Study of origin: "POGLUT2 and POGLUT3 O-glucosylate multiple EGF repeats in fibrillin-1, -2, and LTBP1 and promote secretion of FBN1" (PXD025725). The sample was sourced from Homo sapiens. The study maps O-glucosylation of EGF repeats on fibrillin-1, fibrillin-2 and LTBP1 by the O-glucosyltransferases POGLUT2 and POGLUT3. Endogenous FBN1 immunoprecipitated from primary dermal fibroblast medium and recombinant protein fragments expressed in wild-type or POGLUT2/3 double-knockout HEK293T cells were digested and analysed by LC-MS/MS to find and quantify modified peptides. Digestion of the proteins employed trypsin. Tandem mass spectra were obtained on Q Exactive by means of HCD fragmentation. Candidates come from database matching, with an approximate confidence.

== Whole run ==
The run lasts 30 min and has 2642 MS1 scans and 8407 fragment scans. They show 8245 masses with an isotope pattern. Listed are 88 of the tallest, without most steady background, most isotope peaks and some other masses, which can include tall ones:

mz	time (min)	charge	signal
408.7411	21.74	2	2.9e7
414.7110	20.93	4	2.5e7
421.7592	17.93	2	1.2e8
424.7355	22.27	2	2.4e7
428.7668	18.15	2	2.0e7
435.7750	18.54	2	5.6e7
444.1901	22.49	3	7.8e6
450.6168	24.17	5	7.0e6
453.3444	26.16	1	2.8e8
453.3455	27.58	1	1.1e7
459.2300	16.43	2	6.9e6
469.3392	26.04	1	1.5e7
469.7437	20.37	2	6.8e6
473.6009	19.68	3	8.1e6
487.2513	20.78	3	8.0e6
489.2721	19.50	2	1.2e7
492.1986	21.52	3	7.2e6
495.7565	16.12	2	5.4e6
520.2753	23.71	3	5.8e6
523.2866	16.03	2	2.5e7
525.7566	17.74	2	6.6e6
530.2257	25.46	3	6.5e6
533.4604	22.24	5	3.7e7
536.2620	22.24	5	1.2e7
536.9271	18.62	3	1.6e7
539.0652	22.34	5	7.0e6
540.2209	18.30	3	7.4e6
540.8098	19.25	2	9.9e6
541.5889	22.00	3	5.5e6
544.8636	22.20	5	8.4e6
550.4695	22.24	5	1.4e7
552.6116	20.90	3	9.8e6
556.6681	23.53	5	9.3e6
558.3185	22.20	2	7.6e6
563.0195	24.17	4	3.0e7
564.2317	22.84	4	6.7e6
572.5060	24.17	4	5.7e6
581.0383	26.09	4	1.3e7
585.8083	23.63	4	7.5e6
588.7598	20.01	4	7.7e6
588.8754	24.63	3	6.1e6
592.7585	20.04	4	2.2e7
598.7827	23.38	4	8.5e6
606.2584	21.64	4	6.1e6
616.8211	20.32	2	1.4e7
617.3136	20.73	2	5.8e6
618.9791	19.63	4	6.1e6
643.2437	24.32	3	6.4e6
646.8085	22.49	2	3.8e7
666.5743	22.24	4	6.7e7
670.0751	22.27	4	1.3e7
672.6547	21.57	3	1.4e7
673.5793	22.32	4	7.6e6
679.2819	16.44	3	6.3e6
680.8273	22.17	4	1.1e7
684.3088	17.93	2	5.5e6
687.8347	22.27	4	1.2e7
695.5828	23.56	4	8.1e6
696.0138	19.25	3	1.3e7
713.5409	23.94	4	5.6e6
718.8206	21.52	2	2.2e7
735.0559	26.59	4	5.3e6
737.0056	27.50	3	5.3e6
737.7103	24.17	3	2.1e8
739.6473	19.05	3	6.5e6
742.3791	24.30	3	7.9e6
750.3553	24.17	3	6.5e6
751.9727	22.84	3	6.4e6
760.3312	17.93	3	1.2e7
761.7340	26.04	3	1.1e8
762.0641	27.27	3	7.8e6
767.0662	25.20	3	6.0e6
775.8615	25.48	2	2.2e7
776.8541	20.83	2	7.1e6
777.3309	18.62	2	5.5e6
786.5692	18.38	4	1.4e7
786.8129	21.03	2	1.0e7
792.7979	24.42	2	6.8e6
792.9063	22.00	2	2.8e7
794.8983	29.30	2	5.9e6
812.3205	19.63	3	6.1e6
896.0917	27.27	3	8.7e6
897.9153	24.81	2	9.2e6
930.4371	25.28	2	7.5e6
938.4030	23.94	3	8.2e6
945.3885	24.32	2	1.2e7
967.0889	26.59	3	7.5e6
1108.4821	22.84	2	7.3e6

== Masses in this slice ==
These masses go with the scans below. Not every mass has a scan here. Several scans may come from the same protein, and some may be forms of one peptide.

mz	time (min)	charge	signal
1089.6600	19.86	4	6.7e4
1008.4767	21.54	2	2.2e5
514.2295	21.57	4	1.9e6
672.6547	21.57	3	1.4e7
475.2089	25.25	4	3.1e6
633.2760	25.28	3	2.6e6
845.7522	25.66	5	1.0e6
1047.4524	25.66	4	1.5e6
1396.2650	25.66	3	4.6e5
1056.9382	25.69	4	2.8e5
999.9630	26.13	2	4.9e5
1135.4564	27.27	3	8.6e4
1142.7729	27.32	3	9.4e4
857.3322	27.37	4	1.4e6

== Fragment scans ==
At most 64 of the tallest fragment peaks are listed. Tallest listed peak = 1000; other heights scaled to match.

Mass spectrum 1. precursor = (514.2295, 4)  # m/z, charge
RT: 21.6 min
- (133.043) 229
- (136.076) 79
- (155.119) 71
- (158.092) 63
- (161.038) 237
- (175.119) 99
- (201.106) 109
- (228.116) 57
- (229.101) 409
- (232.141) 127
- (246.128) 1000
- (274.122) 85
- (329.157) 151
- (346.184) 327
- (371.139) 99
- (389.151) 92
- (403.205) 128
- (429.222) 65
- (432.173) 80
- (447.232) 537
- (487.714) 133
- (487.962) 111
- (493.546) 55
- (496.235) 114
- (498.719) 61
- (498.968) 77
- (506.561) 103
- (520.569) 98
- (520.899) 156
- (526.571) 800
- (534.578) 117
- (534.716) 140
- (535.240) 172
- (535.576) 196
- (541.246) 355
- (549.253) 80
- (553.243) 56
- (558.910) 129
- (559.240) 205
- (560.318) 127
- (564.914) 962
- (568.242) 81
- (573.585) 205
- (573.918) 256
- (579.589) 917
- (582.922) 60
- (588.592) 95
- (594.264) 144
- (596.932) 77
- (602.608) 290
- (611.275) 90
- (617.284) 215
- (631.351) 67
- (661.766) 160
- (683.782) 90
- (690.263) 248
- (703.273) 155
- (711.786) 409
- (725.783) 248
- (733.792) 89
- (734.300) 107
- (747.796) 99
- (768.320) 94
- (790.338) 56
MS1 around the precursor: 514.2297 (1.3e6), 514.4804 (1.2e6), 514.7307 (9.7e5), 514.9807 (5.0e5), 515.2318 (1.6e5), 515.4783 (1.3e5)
Candidate: C[Carbamidomethyl]IDVRPGYC[Carbamidomethyl]YTALTNGR, carrying a calcium ion in place of two protons (+37.947 Da) at an undetermined site (uncertain)
Peak annotations:
- (133.043) 229 a1+
- (136.076) 79 imm. Y
- (155.119) 71 ?
- (158.092) 63 y1-NH3+
- (161.038) 237 ?
- (175.119) 99 y1+
- (201.106) 109 ?
- (228.116) 57 ?
- (229.101) 409 ?
- (232.141) 127 y2+
- (246.128) 1000 a2+
- (274.122) 85 b2+
- (329.157) 151 y3-NH3+
- (346.184) 327 y3+
- (371.139) 99 ?
- (389.151) 92 ?
- (403.205) 128 ?
- (429.222) 65 y4-H2O+
- (432.173) 80 ?
- (447.232) 537 y4+
- (487.714) 133 ?
- (487.962) 111 ?
- (493.546) 55 ?
- (496.235) 114 ?
- (498.719) 61 ?
- (498.968) 77 ?
- (506.561) 103 ?
- (520.569) 98 ?
- (520.899) 156 ?
- (526.571) 800 ?
- (534.578) 117 ?
- (534.716) 140 ?
- (535.240) 172 ?
- (535.576) 196 ?
- (541.246) 355 ?
- (549.253) 80 ?
- (553.243) 56 ?
- (558.910) 129 ?
- (559.240) 205 ?
- (560.318) 127 y5+
- (564.914) 962 ?
- (568.242) 81 ?
- (573.585) 205 ?
- (573.918) 256 ?
- (579.589) 917 ?
- (582.922) 60 ?
- (588.592) 95 ?
- (594.264) 144 y15+++
- (596.932) 77 ?
- (602.608) 290 ?
- (611.275) 90 ?
- (617.284) 215 ?
- (631.351) 67 y6+
- (661.766) 160 ?
- (683.782) 90 ?
- (690.263) 248 ?
- (703.273) 155 b11-H2O++
- (711.786) 409 ?
- (725.783) 248 ?
- (733.792) 89 ?
- (734.300) 107 ?
- (747.796) 99 b12++
- (768.320) 94 ?
- (790.338) 56 ?

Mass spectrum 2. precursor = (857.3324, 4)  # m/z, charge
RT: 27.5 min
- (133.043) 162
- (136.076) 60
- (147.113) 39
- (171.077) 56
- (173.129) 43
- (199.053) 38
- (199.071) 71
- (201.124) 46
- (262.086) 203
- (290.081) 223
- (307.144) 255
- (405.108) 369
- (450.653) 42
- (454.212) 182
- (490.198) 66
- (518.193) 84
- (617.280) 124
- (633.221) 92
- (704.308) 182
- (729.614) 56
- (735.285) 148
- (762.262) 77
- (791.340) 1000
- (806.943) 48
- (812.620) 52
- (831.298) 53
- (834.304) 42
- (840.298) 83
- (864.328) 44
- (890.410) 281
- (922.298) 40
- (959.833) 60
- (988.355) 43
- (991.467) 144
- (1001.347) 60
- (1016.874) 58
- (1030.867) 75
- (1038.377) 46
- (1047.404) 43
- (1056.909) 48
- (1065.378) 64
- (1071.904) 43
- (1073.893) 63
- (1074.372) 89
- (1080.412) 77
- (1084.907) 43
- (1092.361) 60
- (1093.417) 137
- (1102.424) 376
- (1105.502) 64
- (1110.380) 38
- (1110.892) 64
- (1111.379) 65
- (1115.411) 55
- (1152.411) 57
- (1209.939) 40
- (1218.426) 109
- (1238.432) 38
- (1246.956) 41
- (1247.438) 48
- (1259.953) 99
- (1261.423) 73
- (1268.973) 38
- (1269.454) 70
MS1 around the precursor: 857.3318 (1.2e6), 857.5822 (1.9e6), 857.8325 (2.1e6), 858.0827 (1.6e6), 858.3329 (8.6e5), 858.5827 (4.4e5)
Candidate: C[Carbamidomethyl]EDIDEC[Carbamidomethyl]STIPGIC[Carbamidomethyl]EGGEC[Carbamidomethyl]TNTVSSYFC[Carbamidomethyl]K + a potassium ion in place of a proton (+37.956 Da) (site open) (probable)
Peak annotations:
- (133.043) 162 a1+
- (136.076) 60 imm. Y
- (147.113) 39 y1+
- (171.077) 56 ?
- (173.129) 43 int. TV-CO
- (199.053) 38 ?
- (199.071) 71 ?
- (201.124) 46 int. TV
- (262.086) 203 a2+
- (290.081) 223 b2+
- (307.144) 255 y2+
- (405.108) 369 b3+
- (450.653) 42 ?
- (454.212) 182 y3+
- (490.198) 66 a4+
- (518.193) 84 b4+
- (617.280) 124 y4+
- (633.221) 92 b5+
- (704.308) 182 y5+
- (729.614) 56 ?
- (735.285) 148 ?
- (762.262) 77 b6+
- (791.340) 1000 y6+
- (806.943) 48 ?
- (812.620) 52 ?
- (831.298) 53 ?
- (834.304) 42 ?
- (840.298) 83 ?
- (864.328) 44 ?
- (890.410) 281 y7+
- (922.298) 40 b7+
- (959.833) 60 ?
- (988.355) 43 ?
- (991.467) 144 y8+
- (1001.347) 60 ?
- (1016.874) 58 y17-NH3++
- (1030.867) 75 ?
- (1038.377) 46 ?
- (1047.404) 43 ?
- (1056.909) 48 ?
- (1065.378) 64 ?
- (1071.904) 43 ?
- (1073.893) 63 ?
- (1074.372) 89 ?
- (1080.412) 77 ?
- (1084.907) 43 ?
- (1092.361) 60 b9-H2O+
- (1093.417) 137 y19-H2O++
- (1102.424) 376 y19++
- (1105.502) 64 y9+
- (1110.380) 38 b9+
- (1110.892) 64 ?
- (1111.379) 65 ?
- (1115.411) 55 ?
- (1152.411) 57 ?
- (1209.939) 40 ?
- (1218.426) 109 ?
- (1238.432) 38 ?
- (1246.956) 41 ?
- (1247.438) 48 ?
- (1259.953) 99 ?
- (1261.423) 73 ?
- (1268.973) 38 ?
- (1269.454) 70 ?

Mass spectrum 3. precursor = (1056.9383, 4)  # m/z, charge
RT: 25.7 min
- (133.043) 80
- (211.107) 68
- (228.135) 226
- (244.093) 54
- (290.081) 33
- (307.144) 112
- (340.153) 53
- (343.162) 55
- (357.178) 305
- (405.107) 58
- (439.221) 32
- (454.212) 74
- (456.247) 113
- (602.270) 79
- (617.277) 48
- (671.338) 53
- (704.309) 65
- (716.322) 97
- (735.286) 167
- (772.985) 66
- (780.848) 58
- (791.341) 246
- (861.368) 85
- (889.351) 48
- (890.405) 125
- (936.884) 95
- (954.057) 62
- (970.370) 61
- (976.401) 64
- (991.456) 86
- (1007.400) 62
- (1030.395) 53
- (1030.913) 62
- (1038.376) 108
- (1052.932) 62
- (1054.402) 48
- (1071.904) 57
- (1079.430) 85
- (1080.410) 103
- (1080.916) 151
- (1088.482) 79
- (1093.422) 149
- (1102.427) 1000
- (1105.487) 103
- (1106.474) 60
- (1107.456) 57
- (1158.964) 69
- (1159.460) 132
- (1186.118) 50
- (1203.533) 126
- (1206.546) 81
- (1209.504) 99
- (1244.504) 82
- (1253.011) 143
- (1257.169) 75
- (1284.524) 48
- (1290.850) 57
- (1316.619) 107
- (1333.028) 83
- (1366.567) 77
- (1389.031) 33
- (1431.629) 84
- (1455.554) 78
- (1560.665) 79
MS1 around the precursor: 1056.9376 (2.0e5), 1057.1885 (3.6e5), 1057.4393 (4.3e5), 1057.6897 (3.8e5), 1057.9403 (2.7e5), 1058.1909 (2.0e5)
Compared with scan 2, this peptide measures about 798.42 Da heavier. The peaks in common include scan 2's y2+, y3+, y4+, y5+, y6+, y7+, y8+ and y19++. Moved by the same mass: that scan's b3+ to 1203.533 (b10+ here), b4+ to 1316.619 (b11+ here).
Candidate: LNEVSQKC[Carbamidomethyl]EDIDEC[Carbamidomethyl]STIPGIC[Carbamidomethyl]EGGEC[Carbamidomethyl]TNTVSSYFC[Carbamidomethyl]K with a potassium ion in place of a proton (+37.956 Da); the site is not settled (probable)
Peak annotations:
- (133.043) 80 imm. C(cam)
- (211.107) 68 b2-NH3+
- (228.135) 226 b2+
- (244.093) 54 int. NE
- (290.081) 33 int. C[Carbamidomethyl]E
- (307.144) 112 y2+
- (340.153) 53 b3-NH3+
- (343.162) 55 int. NEV
- (357.178) 305 b3+
- (405.107) 58 int. C[Carbamidomethyl]ED
- (439.221) 32 b4-NH3+
- (454.212) 74 y3+
- (456.247) 113 b4+
- (602.270) 79 b10++
- (617.277) 48 y4+
- (671.338) 53 b6+
- (704.309) 65 y5+
- (716.322) 97 b12++
- (735.286) 167 ?
- (772.985) 66 ?
- (780.848) 58 b13++
- (791.341) 246 y6+
- (861.368) 85 ?
- (889.351) 48 ?
- (890.405) 125 y7+
- (936.884) 95 ?
- (954.057) 62 ?
- (970.370) 61 ?
- (976.401) 64 ?
- (991.456) 86 y8+
- (1007.400) 62 ?
- (1030.395) 53 ?
- (1030.913) 62 ?
- (1038.376) 108 ?
- (1052.932) 62 ?
- (1054.402) 48 ?
- (1071.904) 57 ?
- (1079.430) 85 ?
- (1080.410) 103 ?
- (1080.916) 151 ?
- (1088.482) 79 b19++
- (1093.422) 149 y19-H2O++
- (1102.427) 1000 y19++
- (1105.487) 103 ?
- (1106.474) 60 ?
- (1107.456) 57 ?
- (1158.964) 69 y20++
- (1159.460) 132 y20++ 13C
- (1186.118) 50 ?
- (1203.533) 126 b10+
- (1206.546) 81 y10+
- (1209.504) 99 y21++
- (1244.504) 82 y22-NH3++
- (1253.011) 143 y22++
- (1257.169) 75 y32+++
- (1284.524) 48 ?
- (1290.850) 57 ?
- (1316.619) 107 b11+
- (1333.028) 83 y23++
- (1366.567) 77 ?
- (1389.031) 33 y24-NH3++
- (1431.629) 84 ?
- (1455.554) 78 ?
- (1560.665) 79 ?

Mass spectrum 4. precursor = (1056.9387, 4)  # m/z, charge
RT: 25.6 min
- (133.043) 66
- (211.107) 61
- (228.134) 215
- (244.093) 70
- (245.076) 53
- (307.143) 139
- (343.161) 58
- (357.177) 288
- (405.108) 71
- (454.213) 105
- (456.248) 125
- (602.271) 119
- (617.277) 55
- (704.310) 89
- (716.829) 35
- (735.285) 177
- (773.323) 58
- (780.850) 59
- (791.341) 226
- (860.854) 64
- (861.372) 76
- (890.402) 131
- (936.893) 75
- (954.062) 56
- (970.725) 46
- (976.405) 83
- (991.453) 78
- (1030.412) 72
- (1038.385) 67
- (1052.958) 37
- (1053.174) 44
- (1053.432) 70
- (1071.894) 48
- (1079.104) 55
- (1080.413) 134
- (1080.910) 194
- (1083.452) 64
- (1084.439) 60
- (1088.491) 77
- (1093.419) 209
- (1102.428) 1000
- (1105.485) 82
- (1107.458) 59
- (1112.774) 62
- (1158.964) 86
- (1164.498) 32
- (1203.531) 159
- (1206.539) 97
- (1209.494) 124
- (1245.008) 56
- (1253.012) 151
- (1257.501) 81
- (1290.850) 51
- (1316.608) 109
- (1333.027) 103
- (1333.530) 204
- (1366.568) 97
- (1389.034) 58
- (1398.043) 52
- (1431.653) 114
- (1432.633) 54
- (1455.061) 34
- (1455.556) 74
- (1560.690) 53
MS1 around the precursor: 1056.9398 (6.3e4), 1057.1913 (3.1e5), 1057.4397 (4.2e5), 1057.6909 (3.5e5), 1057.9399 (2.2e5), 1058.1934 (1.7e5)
Same neutral mass and time as scan 3, whose y7+, y8+, y10+, y19++, y20++, y21++, y22++ and y23++ are here too. So this is probably the same peptide, though this scan can't settle it alone.
Candidate: not identified

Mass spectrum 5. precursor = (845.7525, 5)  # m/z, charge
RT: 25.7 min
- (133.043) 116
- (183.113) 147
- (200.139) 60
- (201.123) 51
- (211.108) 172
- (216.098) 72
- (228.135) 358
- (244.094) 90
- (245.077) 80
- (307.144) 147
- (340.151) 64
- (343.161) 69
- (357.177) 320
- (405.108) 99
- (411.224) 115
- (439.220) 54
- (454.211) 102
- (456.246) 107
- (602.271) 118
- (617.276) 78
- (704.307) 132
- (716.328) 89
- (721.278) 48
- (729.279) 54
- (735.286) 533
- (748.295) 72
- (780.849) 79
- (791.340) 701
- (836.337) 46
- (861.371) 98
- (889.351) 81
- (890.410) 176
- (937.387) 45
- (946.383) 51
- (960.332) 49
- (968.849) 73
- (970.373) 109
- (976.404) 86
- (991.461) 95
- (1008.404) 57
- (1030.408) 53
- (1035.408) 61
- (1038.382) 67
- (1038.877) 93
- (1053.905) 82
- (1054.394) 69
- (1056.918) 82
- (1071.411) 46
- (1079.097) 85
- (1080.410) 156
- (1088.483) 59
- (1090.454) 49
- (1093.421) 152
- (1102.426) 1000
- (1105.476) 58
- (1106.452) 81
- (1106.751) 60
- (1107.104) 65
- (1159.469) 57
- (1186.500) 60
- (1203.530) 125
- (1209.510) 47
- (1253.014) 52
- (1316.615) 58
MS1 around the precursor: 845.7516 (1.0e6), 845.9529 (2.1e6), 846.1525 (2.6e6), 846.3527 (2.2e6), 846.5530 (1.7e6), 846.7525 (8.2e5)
The same neutral mass as scan 3, in a different charge state and at about the same time. A modification may sit on another residue here, which would move the fragments between the two sites. Recurring here: scan 3's y3+, y4+, y5+, y6+, y7+, y8+, y19++ and y22++.
Candidate: LNEVSQKC[Carbamidomethyl]EDIDEC[Carbamidomethyl]STIPGIC[Carbamidomethyl]EGGEC[Carbamidomethyl]TNTVSSYFC[Carbamidomethyl]K with a potassium ion in place of a proton (+37.956 Da) (unlocalised) (probable)
Peak annotations:
- (133.043) 116 imm. C(cam)
- (183.113) 147 int. TV-H2O
- (200.139) 60 a2+
- (201.123) 51 int. TV
- (211.108) 172 b2-NH3+
- (216.098) 72 int. SQ
- (228.135) 358 b2+
- (244.094) 90 int. NE
- (245.077) 80 int. ED
- (307.144) 147 y2+
- (340.151) 64 b3-NH3+
- (343.161) 69 int. NEV
- (357.177) 320 b3+
- (405.108) 99 int. C[Carbamidomethyl]ED
- (411.224) 115 ?
- (439.220) 54 b4-NH3+
- (454.211) 102 y3+
- (456.246) 107 b4+
- (602.271) 118 b10++
- (617.276) 78 y4+
- (704.307) 132 y5+
- (716.328) 89 b12++
- (721.278) 48 ?
- (729.279) 54 ?
- (735.286) 533 ?
- (748.295) 72 ?
- (780.849) 79 b13++
- (791.340) 701 y6+
- (836.337) 46 ?
- (861.371) 98 ?
- (889.351) 81 ?
- (890.410) 176 y7+
- (937.387) 45 ?
- (946.383) 51 b16-NH3++
- (960.332) 49 y16-NH3++
- (968.849) 73 y16++
- (970.373) 109 ?
- (976.404) 86 ?
- (991.461) 95 y8+
- (1008.404) 57 ?
- (1030.408) 53 ?
- (1035.408) 61 ?
- (1038.382) 67 ?
- (1038.877) 93 ?
- (1053.905) 82 y18++
- (1054.394) 69 ?
- (1056.918) 82 ?
- (1071.411) 46 ?
- (1079.097) 85 ?
- (1080.410) 156 ?
- (1088.483) 59 ?
- (1090.454) 49 ?
- (1093.421) 152 y19-H2O++
- (1102.426) 1000 y19++
- (1105.476) 58 ?
- (1106.452) 81 ?
- (1106.751) 60 ?
- (1107.104) 65 ?
- (1159.469) 57 ?
- (1186.500) 60 b10-NH3+
- (1203.530) 125 b10+
- (1209.510) 47 ?
- (1253.014) 52 y22++
- (1316.615) 58 b11+

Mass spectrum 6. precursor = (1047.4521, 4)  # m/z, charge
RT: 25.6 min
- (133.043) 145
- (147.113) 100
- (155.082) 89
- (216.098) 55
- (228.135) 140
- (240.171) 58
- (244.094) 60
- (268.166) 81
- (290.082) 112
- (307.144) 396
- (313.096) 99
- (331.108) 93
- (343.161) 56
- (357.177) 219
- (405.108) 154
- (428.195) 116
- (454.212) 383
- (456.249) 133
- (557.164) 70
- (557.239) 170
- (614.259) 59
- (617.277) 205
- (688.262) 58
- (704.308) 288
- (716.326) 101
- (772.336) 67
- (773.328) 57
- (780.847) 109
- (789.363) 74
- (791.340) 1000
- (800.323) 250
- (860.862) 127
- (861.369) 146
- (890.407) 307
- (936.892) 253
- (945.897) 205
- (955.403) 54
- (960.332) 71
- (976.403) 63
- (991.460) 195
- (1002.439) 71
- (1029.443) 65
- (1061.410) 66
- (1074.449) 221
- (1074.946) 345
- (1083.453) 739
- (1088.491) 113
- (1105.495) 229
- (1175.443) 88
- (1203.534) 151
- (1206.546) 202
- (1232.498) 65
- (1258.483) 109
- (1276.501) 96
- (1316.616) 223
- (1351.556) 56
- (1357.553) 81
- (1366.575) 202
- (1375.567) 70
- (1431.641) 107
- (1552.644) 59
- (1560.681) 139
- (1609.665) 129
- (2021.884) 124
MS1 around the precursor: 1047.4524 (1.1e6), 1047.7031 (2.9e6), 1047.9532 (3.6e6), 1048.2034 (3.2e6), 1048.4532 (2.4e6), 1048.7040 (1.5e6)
Against scan 3, this peptide measures about 37.94 Da lighter. Recurring here: that scan's y2+, y3+, y4+, y5+, y6+, y7+, y8+ and y10+. Shifted by that mass, divided by the ion's charge: scan 3's y19++ to 1083.453.
Candidate: LNEVSQKC[Carbamidomethyl]EDIDEC[Carbamidomethyl]STIPGIC[Carbamidomethyl]EGGEC[Carbamidomethyl]TNTVSSYFC[Carbamidomethyl]K (secure)
Peak annotations:
- (133.043) 145 imm. C(cam)
- (147.113) 100 y1+
- (155.082) 89 int. PG
- (216.098) 55 int. SQ
- (228.135) 140 b2+
- (240.171) 58 ?
- (244.094) 60 int. NE
- (268.166) 81 int. IPG
- (290.082) 112 int. C[Carbamidomethyl]E
- (307.144) 396 y2+
- (313.096) 99 ?
- (331.108) 93 ?
- (343.161) 56 int. NEV
- (357.177) 219 b3+
- (405.108) 154 int. C[Carbamidomethyl]ED
- (428.195) 116 int. PGIC[Carbamidomethyl]
- (454.212) 383 y3+
- (456.249) 133 b4+
- (557.164) 70 ?
- (557.239) 170 int. PGIC[Carbamidomethyl]E
- (614.259) 59 int. PGIC[Carbamidomethyl]EG
- (617.277) 205 y4+
- (688.262) 58 ?
- (704.308) 288 y5+
- (716.326) 101 b12++
- (772.336) 67 b13-NH3++
- (773.328) 57 y6-H2O+
- (780.847) 109 b13++
- (789.363) 74 ?
- (791.340) 1000 y6+
- (800.323) 250 ?
- (860.862) 127 b14++
- (861.369) 146 b14++ 13C
- (890.407) 307 y7+
- (936.892) 253 ?
- (945.897) 205 b16-H2O++
- (955.403) 54 ?
- (960.332) 71 ?
- (976.403) 63 ?
- (991.460) 195 y8+
- (1002.439) 71 b17-H2O++
- (1029.443) 65 ?
- (1061.410) 66 ?
- (1074.449) 221 y19-H2O++
- (1074.946) 345 y19-NH3++
- (1083.453) 739 y19++
- (1088.491) 113 ?
- (1105.495) 229 y9+
- (1175.443) 88 ?
- (1203.534) 151 b10+
- (1206.546) 202 y10+
- (1232.498) 65 ?
- (1258.483) 109 ?
- (1276.501) 96 ?
- (1316.616) 223 b11+
- (1351.556) 56 ?
- (1357.553) 81 ?
- (1366.575) 202 y11+
- (1375.567) 70 ?
- (1431.641) 107 b12+
- (1552.644) 59 y13+
- (1560.681) 139 b13+
- (1609.665) 129 y14+
- (2021.884) 124 b17+

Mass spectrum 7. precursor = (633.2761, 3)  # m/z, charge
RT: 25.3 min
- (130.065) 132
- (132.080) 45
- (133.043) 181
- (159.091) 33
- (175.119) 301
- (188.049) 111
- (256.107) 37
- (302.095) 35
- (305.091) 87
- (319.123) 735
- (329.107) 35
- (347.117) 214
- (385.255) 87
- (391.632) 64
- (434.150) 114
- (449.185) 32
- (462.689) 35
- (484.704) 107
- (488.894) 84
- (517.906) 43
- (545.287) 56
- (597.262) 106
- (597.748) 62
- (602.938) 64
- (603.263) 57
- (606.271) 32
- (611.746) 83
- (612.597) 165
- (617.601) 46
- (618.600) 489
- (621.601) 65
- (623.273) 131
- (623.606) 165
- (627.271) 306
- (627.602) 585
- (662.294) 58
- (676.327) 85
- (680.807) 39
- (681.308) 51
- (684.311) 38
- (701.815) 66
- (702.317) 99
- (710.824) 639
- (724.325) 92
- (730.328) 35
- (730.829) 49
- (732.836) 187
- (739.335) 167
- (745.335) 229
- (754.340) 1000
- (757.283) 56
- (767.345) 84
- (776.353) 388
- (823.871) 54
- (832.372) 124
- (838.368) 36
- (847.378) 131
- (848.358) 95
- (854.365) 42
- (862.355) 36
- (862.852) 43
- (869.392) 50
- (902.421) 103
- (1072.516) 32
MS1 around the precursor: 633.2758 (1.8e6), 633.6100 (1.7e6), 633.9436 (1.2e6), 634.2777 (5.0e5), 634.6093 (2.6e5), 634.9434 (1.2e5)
Candidate: none found

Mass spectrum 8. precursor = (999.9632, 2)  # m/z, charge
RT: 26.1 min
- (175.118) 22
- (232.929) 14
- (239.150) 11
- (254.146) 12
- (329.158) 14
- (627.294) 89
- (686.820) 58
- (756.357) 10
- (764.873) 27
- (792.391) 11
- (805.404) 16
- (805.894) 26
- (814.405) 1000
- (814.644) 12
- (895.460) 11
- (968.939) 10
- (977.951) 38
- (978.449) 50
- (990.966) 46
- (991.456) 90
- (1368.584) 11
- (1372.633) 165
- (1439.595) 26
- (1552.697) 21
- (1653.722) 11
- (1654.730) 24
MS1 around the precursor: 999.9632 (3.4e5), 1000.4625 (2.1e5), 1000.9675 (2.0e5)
Candidate: C[Pyro-carbamidomethyl]IDVRPGYC[Carbamidomethyl]YTALTNGR (favoured)
Peak annotations:
- (175.118) 22 y1+
- (232.929) 14 ?
- (239.150) 11 ?
- (254.146) 12 ?
- (329.158) 14 y3-NH3+
- (627.294) 89 b5+
- (686.820) 58 y12++
- (756.357) 10 y13-NH3++
- (764.873) 27 y13++
- (792.391) 11 ?
- (805.404) 16 y14-H2O++
- (805.894) 26 y14-NH3++
- (814.405) 1000 y14++
- (814.644) 12 ?
- (895.460) 11 y8+
- (968.939) 10 ?
- (977.951) 38 ?
- (978.449) 50 ?
- (990.966) 46 p-H2O++
- (991.456) 90 p-NH3++
- (1368.584) 11 b11+
- (1372.633) 165 y12+
- (1439.595) 26 b12+
- (1552.697) 21 b13+
- (1653.722) 11 b14+
- (1654.730) 24 ?

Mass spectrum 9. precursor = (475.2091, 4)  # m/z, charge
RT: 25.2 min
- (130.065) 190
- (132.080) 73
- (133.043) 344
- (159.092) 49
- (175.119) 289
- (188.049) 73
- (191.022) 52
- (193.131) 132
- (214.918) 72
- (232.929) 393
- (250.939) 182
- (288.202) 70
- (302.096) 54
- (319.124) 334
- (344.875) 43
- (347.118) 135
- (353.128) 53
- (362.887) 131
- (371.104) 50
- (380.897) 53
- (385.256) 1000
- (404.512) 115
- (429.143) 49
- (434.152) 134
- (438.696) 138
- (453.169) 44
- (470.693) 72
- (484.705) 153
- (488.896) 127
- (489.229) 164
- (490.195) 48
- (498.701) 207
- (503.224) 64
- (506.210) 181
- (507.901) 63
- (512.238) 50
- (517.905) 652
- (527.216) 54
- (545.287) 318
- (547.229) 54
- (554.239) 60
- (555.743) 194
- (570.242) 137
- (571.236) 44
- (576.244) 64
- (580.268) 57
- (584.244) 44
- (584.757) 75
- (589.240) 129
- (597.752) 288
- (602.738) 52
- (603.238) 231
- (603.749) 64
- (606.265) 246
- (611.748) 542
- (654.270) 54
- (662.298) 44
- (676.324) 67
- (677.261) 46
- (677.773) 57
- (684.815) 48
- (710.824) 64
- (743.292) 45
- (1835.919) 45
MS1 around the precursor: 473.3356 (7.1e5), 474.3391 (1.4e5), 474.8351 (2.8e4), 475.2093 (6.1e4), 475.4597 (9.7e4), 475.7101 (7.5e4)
Candidate: C[Carbamidomethyl]WSPGVTVAPEMC[Carbamidomethyl]PIR, carrying a calcium ion in place of two protons (+37.947 Da) at an undetermined site (probable)
Peak annotations:
- (130.065) 190 ?
- (132.080) 73 ?
- (133.043) 344 a1+
- (159.092) 49 imm. W
- (175.119) 289 y1+
- (188.049) 73 ?
- (191.022) 52 ?
- (193.131) 132 y3++
- (214.918) 72 ?
- (232.929) 393 ?
- (250.939) 182 ?
- (288.202) 70 y2+
- (302.096) 54 ?
- (319.124) 334 a2+
- (344.875) 43 ?
- (347.118) 135 b2+
- (353.128) 53 ?
- (362.887) 131 ?
- (371.104) 50 ?
- (380.897) 53 ?
- (385.256) 1000 y3+
- (404.512) 115 ?
- (429.143) 49 ?
- (434.152) 134 b3+
- (438.696) 138 ?
- (453.169) 44 ?
- (470.693) 72 y7++
- (484.705) 153 ?
- (488.896) 127 ?
- (489.229) 164 ?
- (490.195) 48 ?
- (498.701) 207 ?
- (503.224) 64 ?
- (506.210) 181 y8++
- (507.901) 63 ?
- (512.238) 50 ?
- (517.905) 652 ?
- (527.216) 54 ?
- (545.287) 318 y4+
- (547.229) 54 y9-NH3++
- (554.239) 60 ?
- (555.743) 194 y9++
- (570.242) 137 ?
- (571.236) 44 ?
- (576.244) 64 ?
- (580.268) 57 ?
- (584.244) 44 ?
- (584.757) 75 ?
- (589.240) 129 ?
- (597.752) 288 y10-NH3++
- (602.738) 52 ?
- (603.238) 231 ?
- (603.749) 64 ?
- (606.265) 246 y10++
- (611.748) 542 ?
- (654.270) 54 ?
- (662.298) 44 ?
- (676.324) 67 y5+
- (677.261) 46 ?
- (677.773) 57 ?
- (684.815) 48 ?
- (710.824) 64 ?
- (743.292) 45 ?
- (1835.919) 45 ?

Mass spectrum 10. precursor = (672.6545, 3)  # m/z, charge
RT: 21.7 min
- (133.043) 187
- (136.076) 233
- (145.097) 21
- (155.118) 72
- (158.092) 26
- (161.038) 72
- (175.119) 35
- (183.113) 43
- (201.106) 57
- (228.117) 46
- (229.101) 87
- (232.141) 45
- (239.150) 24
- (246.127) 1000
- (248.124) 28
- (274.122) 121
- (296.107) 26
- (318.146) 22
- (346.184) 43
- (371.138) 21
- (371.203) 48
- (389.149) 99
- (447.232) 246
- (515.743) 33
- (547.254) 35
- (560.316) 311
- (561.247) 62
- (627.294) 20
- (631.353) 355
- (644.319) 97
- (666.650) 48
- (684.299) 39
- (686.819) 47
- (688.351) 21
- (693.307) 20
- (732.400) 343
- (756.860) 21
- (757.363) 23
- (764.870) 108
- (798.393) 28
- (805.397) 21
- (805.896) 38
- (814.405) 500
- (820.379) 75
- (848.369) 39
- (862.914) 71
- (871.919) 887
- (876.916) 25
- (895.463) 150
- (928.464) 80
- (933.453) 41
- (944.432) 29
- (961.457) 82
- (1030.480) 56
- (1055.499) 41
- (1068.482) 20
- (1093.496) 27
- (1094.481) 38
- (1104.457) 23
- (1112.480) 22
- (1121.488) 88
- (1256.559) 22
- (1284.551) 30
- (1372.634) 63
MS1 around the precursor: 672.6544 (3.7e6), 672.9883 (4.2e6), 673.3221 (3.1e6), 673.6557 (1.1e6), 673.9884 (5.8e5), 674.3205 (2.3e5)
Candidate: C[Carbamidomethyl]IDVRPGYC[Carbamidomethyl]YTALTNGR (secure)
Peak annotations:
- (133.043) 187 a1+
- (136.076) 233 imm. Y
- (145.097) 21 ?
- (155.118) 72 ?
- (158.092) 26 y1-NH3+
- (161.038) 72 ?
- (175.119) 35 y1+
- (183.113) 43 ?
- (201.106) 57 ?
- (228.117) 46 ?
- (229.101) 87 ?
- (232.141) 45 y2+
- (239.150) 24 ?
- (246.127) 1000 a2+
- (248.124) 28 ?
- (274.122) 121 b2+
- (296.107) 26 ?
- (318.146) 22 int. PGY
- (346.184) 43 y3+
- (371.138) 21 b3-H2O+
- (371.203) 48 int. DVR
- (389.149) 99 b3+
- (447.232) 246 y4+
- (515.743) 33 ?
- (547.254) 35 ?
- (560.316) 311 y5+
- (561.247) 62 b9++
- (627.294) 20 b5-NH3+
- (631.353) 355 y6+
- (644.319) 97 b5+
- (666.650) 48 p-H2O+++
- (684.299) 39 b11-H2O++
- (686.819) 47 y12++
- (688.351) 21 ?
- (693.307) 20 b11++
- (732.400) 343 y7+
- (756.860) 21 ?
- (757.363) 23 ?
- (764.870) 108 y13++
- (798.393) 28 b7+
- (805.397) 21 y14-H2O++
- (805.896) 38 y14-NH3++
- (814.405) 500 y14++
- (820.379) 75 ?
- (848.369) 39 ?
- (862.914) 71 y15-H2O++
- (871.919) 887 y15++
- (876.916) 25 ?
- (895.463) 150 y8+
- (928.464) 80 y16++
- (933.453) 41 ?
- (944.432) 29 b8-NH3+
- (961.457) 82 b8+
- (1030.480) 56 ?
- (1055.499) 41 y9+
- (1068.482) 20 ?
- (1093.496) 27 a9+
- (1094.481) 38 ?
- (1104.457) 23 b9-NH3+
- (1112.480) 22 ?
- (1121.488) 88 b9+
- (1256.559) 22 a10+
- (1284.551) 30 b10+
- (1372.634) 63 y12+

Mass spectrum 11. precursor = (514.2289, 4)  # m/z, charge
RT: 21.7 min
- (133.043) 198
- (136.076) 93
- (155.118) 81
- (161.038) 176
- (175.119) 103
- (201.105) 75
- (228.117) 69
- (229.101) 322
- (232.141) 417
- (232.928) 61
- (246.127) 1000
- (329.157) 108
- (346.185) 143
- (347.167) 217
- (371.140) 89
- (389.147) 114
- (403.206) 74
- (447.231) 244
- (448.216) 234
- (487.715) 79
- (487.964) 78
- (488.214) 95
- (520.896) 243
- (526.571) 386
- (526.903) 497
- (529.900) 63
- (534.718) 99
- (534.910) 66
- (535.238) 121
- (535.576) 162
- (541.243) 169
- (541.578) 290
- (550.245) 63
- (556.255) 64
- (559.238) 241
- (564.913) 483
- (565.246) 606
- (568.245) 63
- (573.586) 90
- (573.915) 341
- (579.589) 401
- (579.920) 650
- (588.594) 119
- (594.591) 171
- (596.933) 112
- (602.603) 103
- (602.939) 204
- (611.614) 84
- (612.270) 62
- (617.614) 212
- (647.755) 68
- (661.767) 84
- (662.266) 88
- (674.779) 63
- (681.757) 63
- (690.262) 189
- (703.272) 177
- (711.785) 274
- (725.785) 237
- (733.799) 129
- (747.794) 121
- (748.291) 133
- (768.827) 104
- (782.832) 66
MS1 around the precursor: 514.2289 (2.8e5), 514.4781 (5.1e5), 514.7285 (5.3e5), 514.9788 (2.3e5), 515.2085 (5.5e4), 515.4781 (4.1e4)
Candidate: none found

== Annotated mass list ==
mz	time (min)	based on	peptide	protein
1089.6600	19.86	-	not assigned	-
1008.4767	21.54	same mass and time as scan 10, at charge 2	C[Carbamidomethyl]IDVRPGYC[Carbamidomethyl]YTALTNGR	FBN1
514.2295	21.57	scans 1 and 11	C[Carbamidomethyl]IDVRPGYC[Carbamidomethyl]YTALTNGR and a calcium ion in place of two protons (+37.947 Da), position not fixed by the fragments (only a guess)	FBN1, if the peptide is right
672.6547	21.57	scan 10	C[Carbamidomethyl]IDVRPGYC[Carbamidomethyl]YTALTNGR	FBN1
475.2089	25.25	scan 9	C[Carbamidomethyl]WSPGVTVAPEMC[Carbamidomethyl]PIR with a calcium ion in place of two protons (+37.947 Da) (unlocalised)	FBN1
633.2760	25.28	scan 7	not assigned	-
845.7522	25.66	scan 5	LNEVSQKC[Carbamidomethyl]EDIDEC[Carbamidomethyl]STIPGIC[Carbamidomethyl]EGGEC[Carbamidomethyl]TNTVSSYFC[Carbamidomethyl]K and a potassium ion in place of a proton (+37.956 Da), position not fixed by the fragments	FBN1
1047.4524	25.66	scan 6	LNEVSQKC[Carbamidomethyl]EDIDEC[Carbamidomethyl]STIPGIC[Carbamidomethyl]EGGEC[Carbamidomethyl]TNTVSSYFC[Carbamidomethyl]K	FBN1
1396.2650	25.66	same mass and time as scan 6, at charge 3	LNEVSQKC[Carbamidomethyl]EDIDEC[Carbamidomethyl]STIPGIC[Carbamidomethyl]EGGEC[Carbamidomethyl]TNTVSSYFC[Carbamidomethyl]K	FBN1
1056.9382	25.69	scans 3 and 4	LNEVSQKC[Carbamidomethyl]EDIDEC[Carbamidomethyl]STIPGIC[Carbamidomethyl]EGGEC[Carbamidomethyl]TNTVSSYFC[Carbamidomethyl]K and a potassium ion in place of a proton (+37.956 Da), position not fixed by the fragments	FBN1
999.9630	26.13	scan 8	C[Pyro-carbamidomethyl]IDVRPGYC[Carbamidomethyl]YTALTNGR (uncertain)	FBN1, if the peptide is right
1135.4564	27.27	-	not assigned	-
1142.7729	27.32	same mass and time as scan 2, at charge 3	C[Carbamidomethyl]EDIDEC[Carbamidomethyl]STIPGIC[Carbamidomethyl]EGGEC[Carbamidomethyl]TNTVSSYFC[Carbamidomethyl]K with a potassium ion in place of a proton (+37.956 Da); the site is not settled	FBN1
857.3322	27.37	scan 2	C[Carbamidomethyl]EDIDEC[Carbamidomethyl]STIPGIC[Carbamidomethyl]EGGEC[Carbamidomethyl]TNTVSSYFC[Carbamidomethyl]K, carrying a potassium ion in place of a proton (+37.956 Da) at an undetermined site	FBN1

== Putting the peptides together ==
- Scans 2, 3, 5, 6, 9 and 10: 4 peptides of Fibrillin-1 (FBN1, P35555). These scans cover residues 279-314, 328-344 and 365-380 of its 2871 residues. Scans 1 and 8 may belong here too.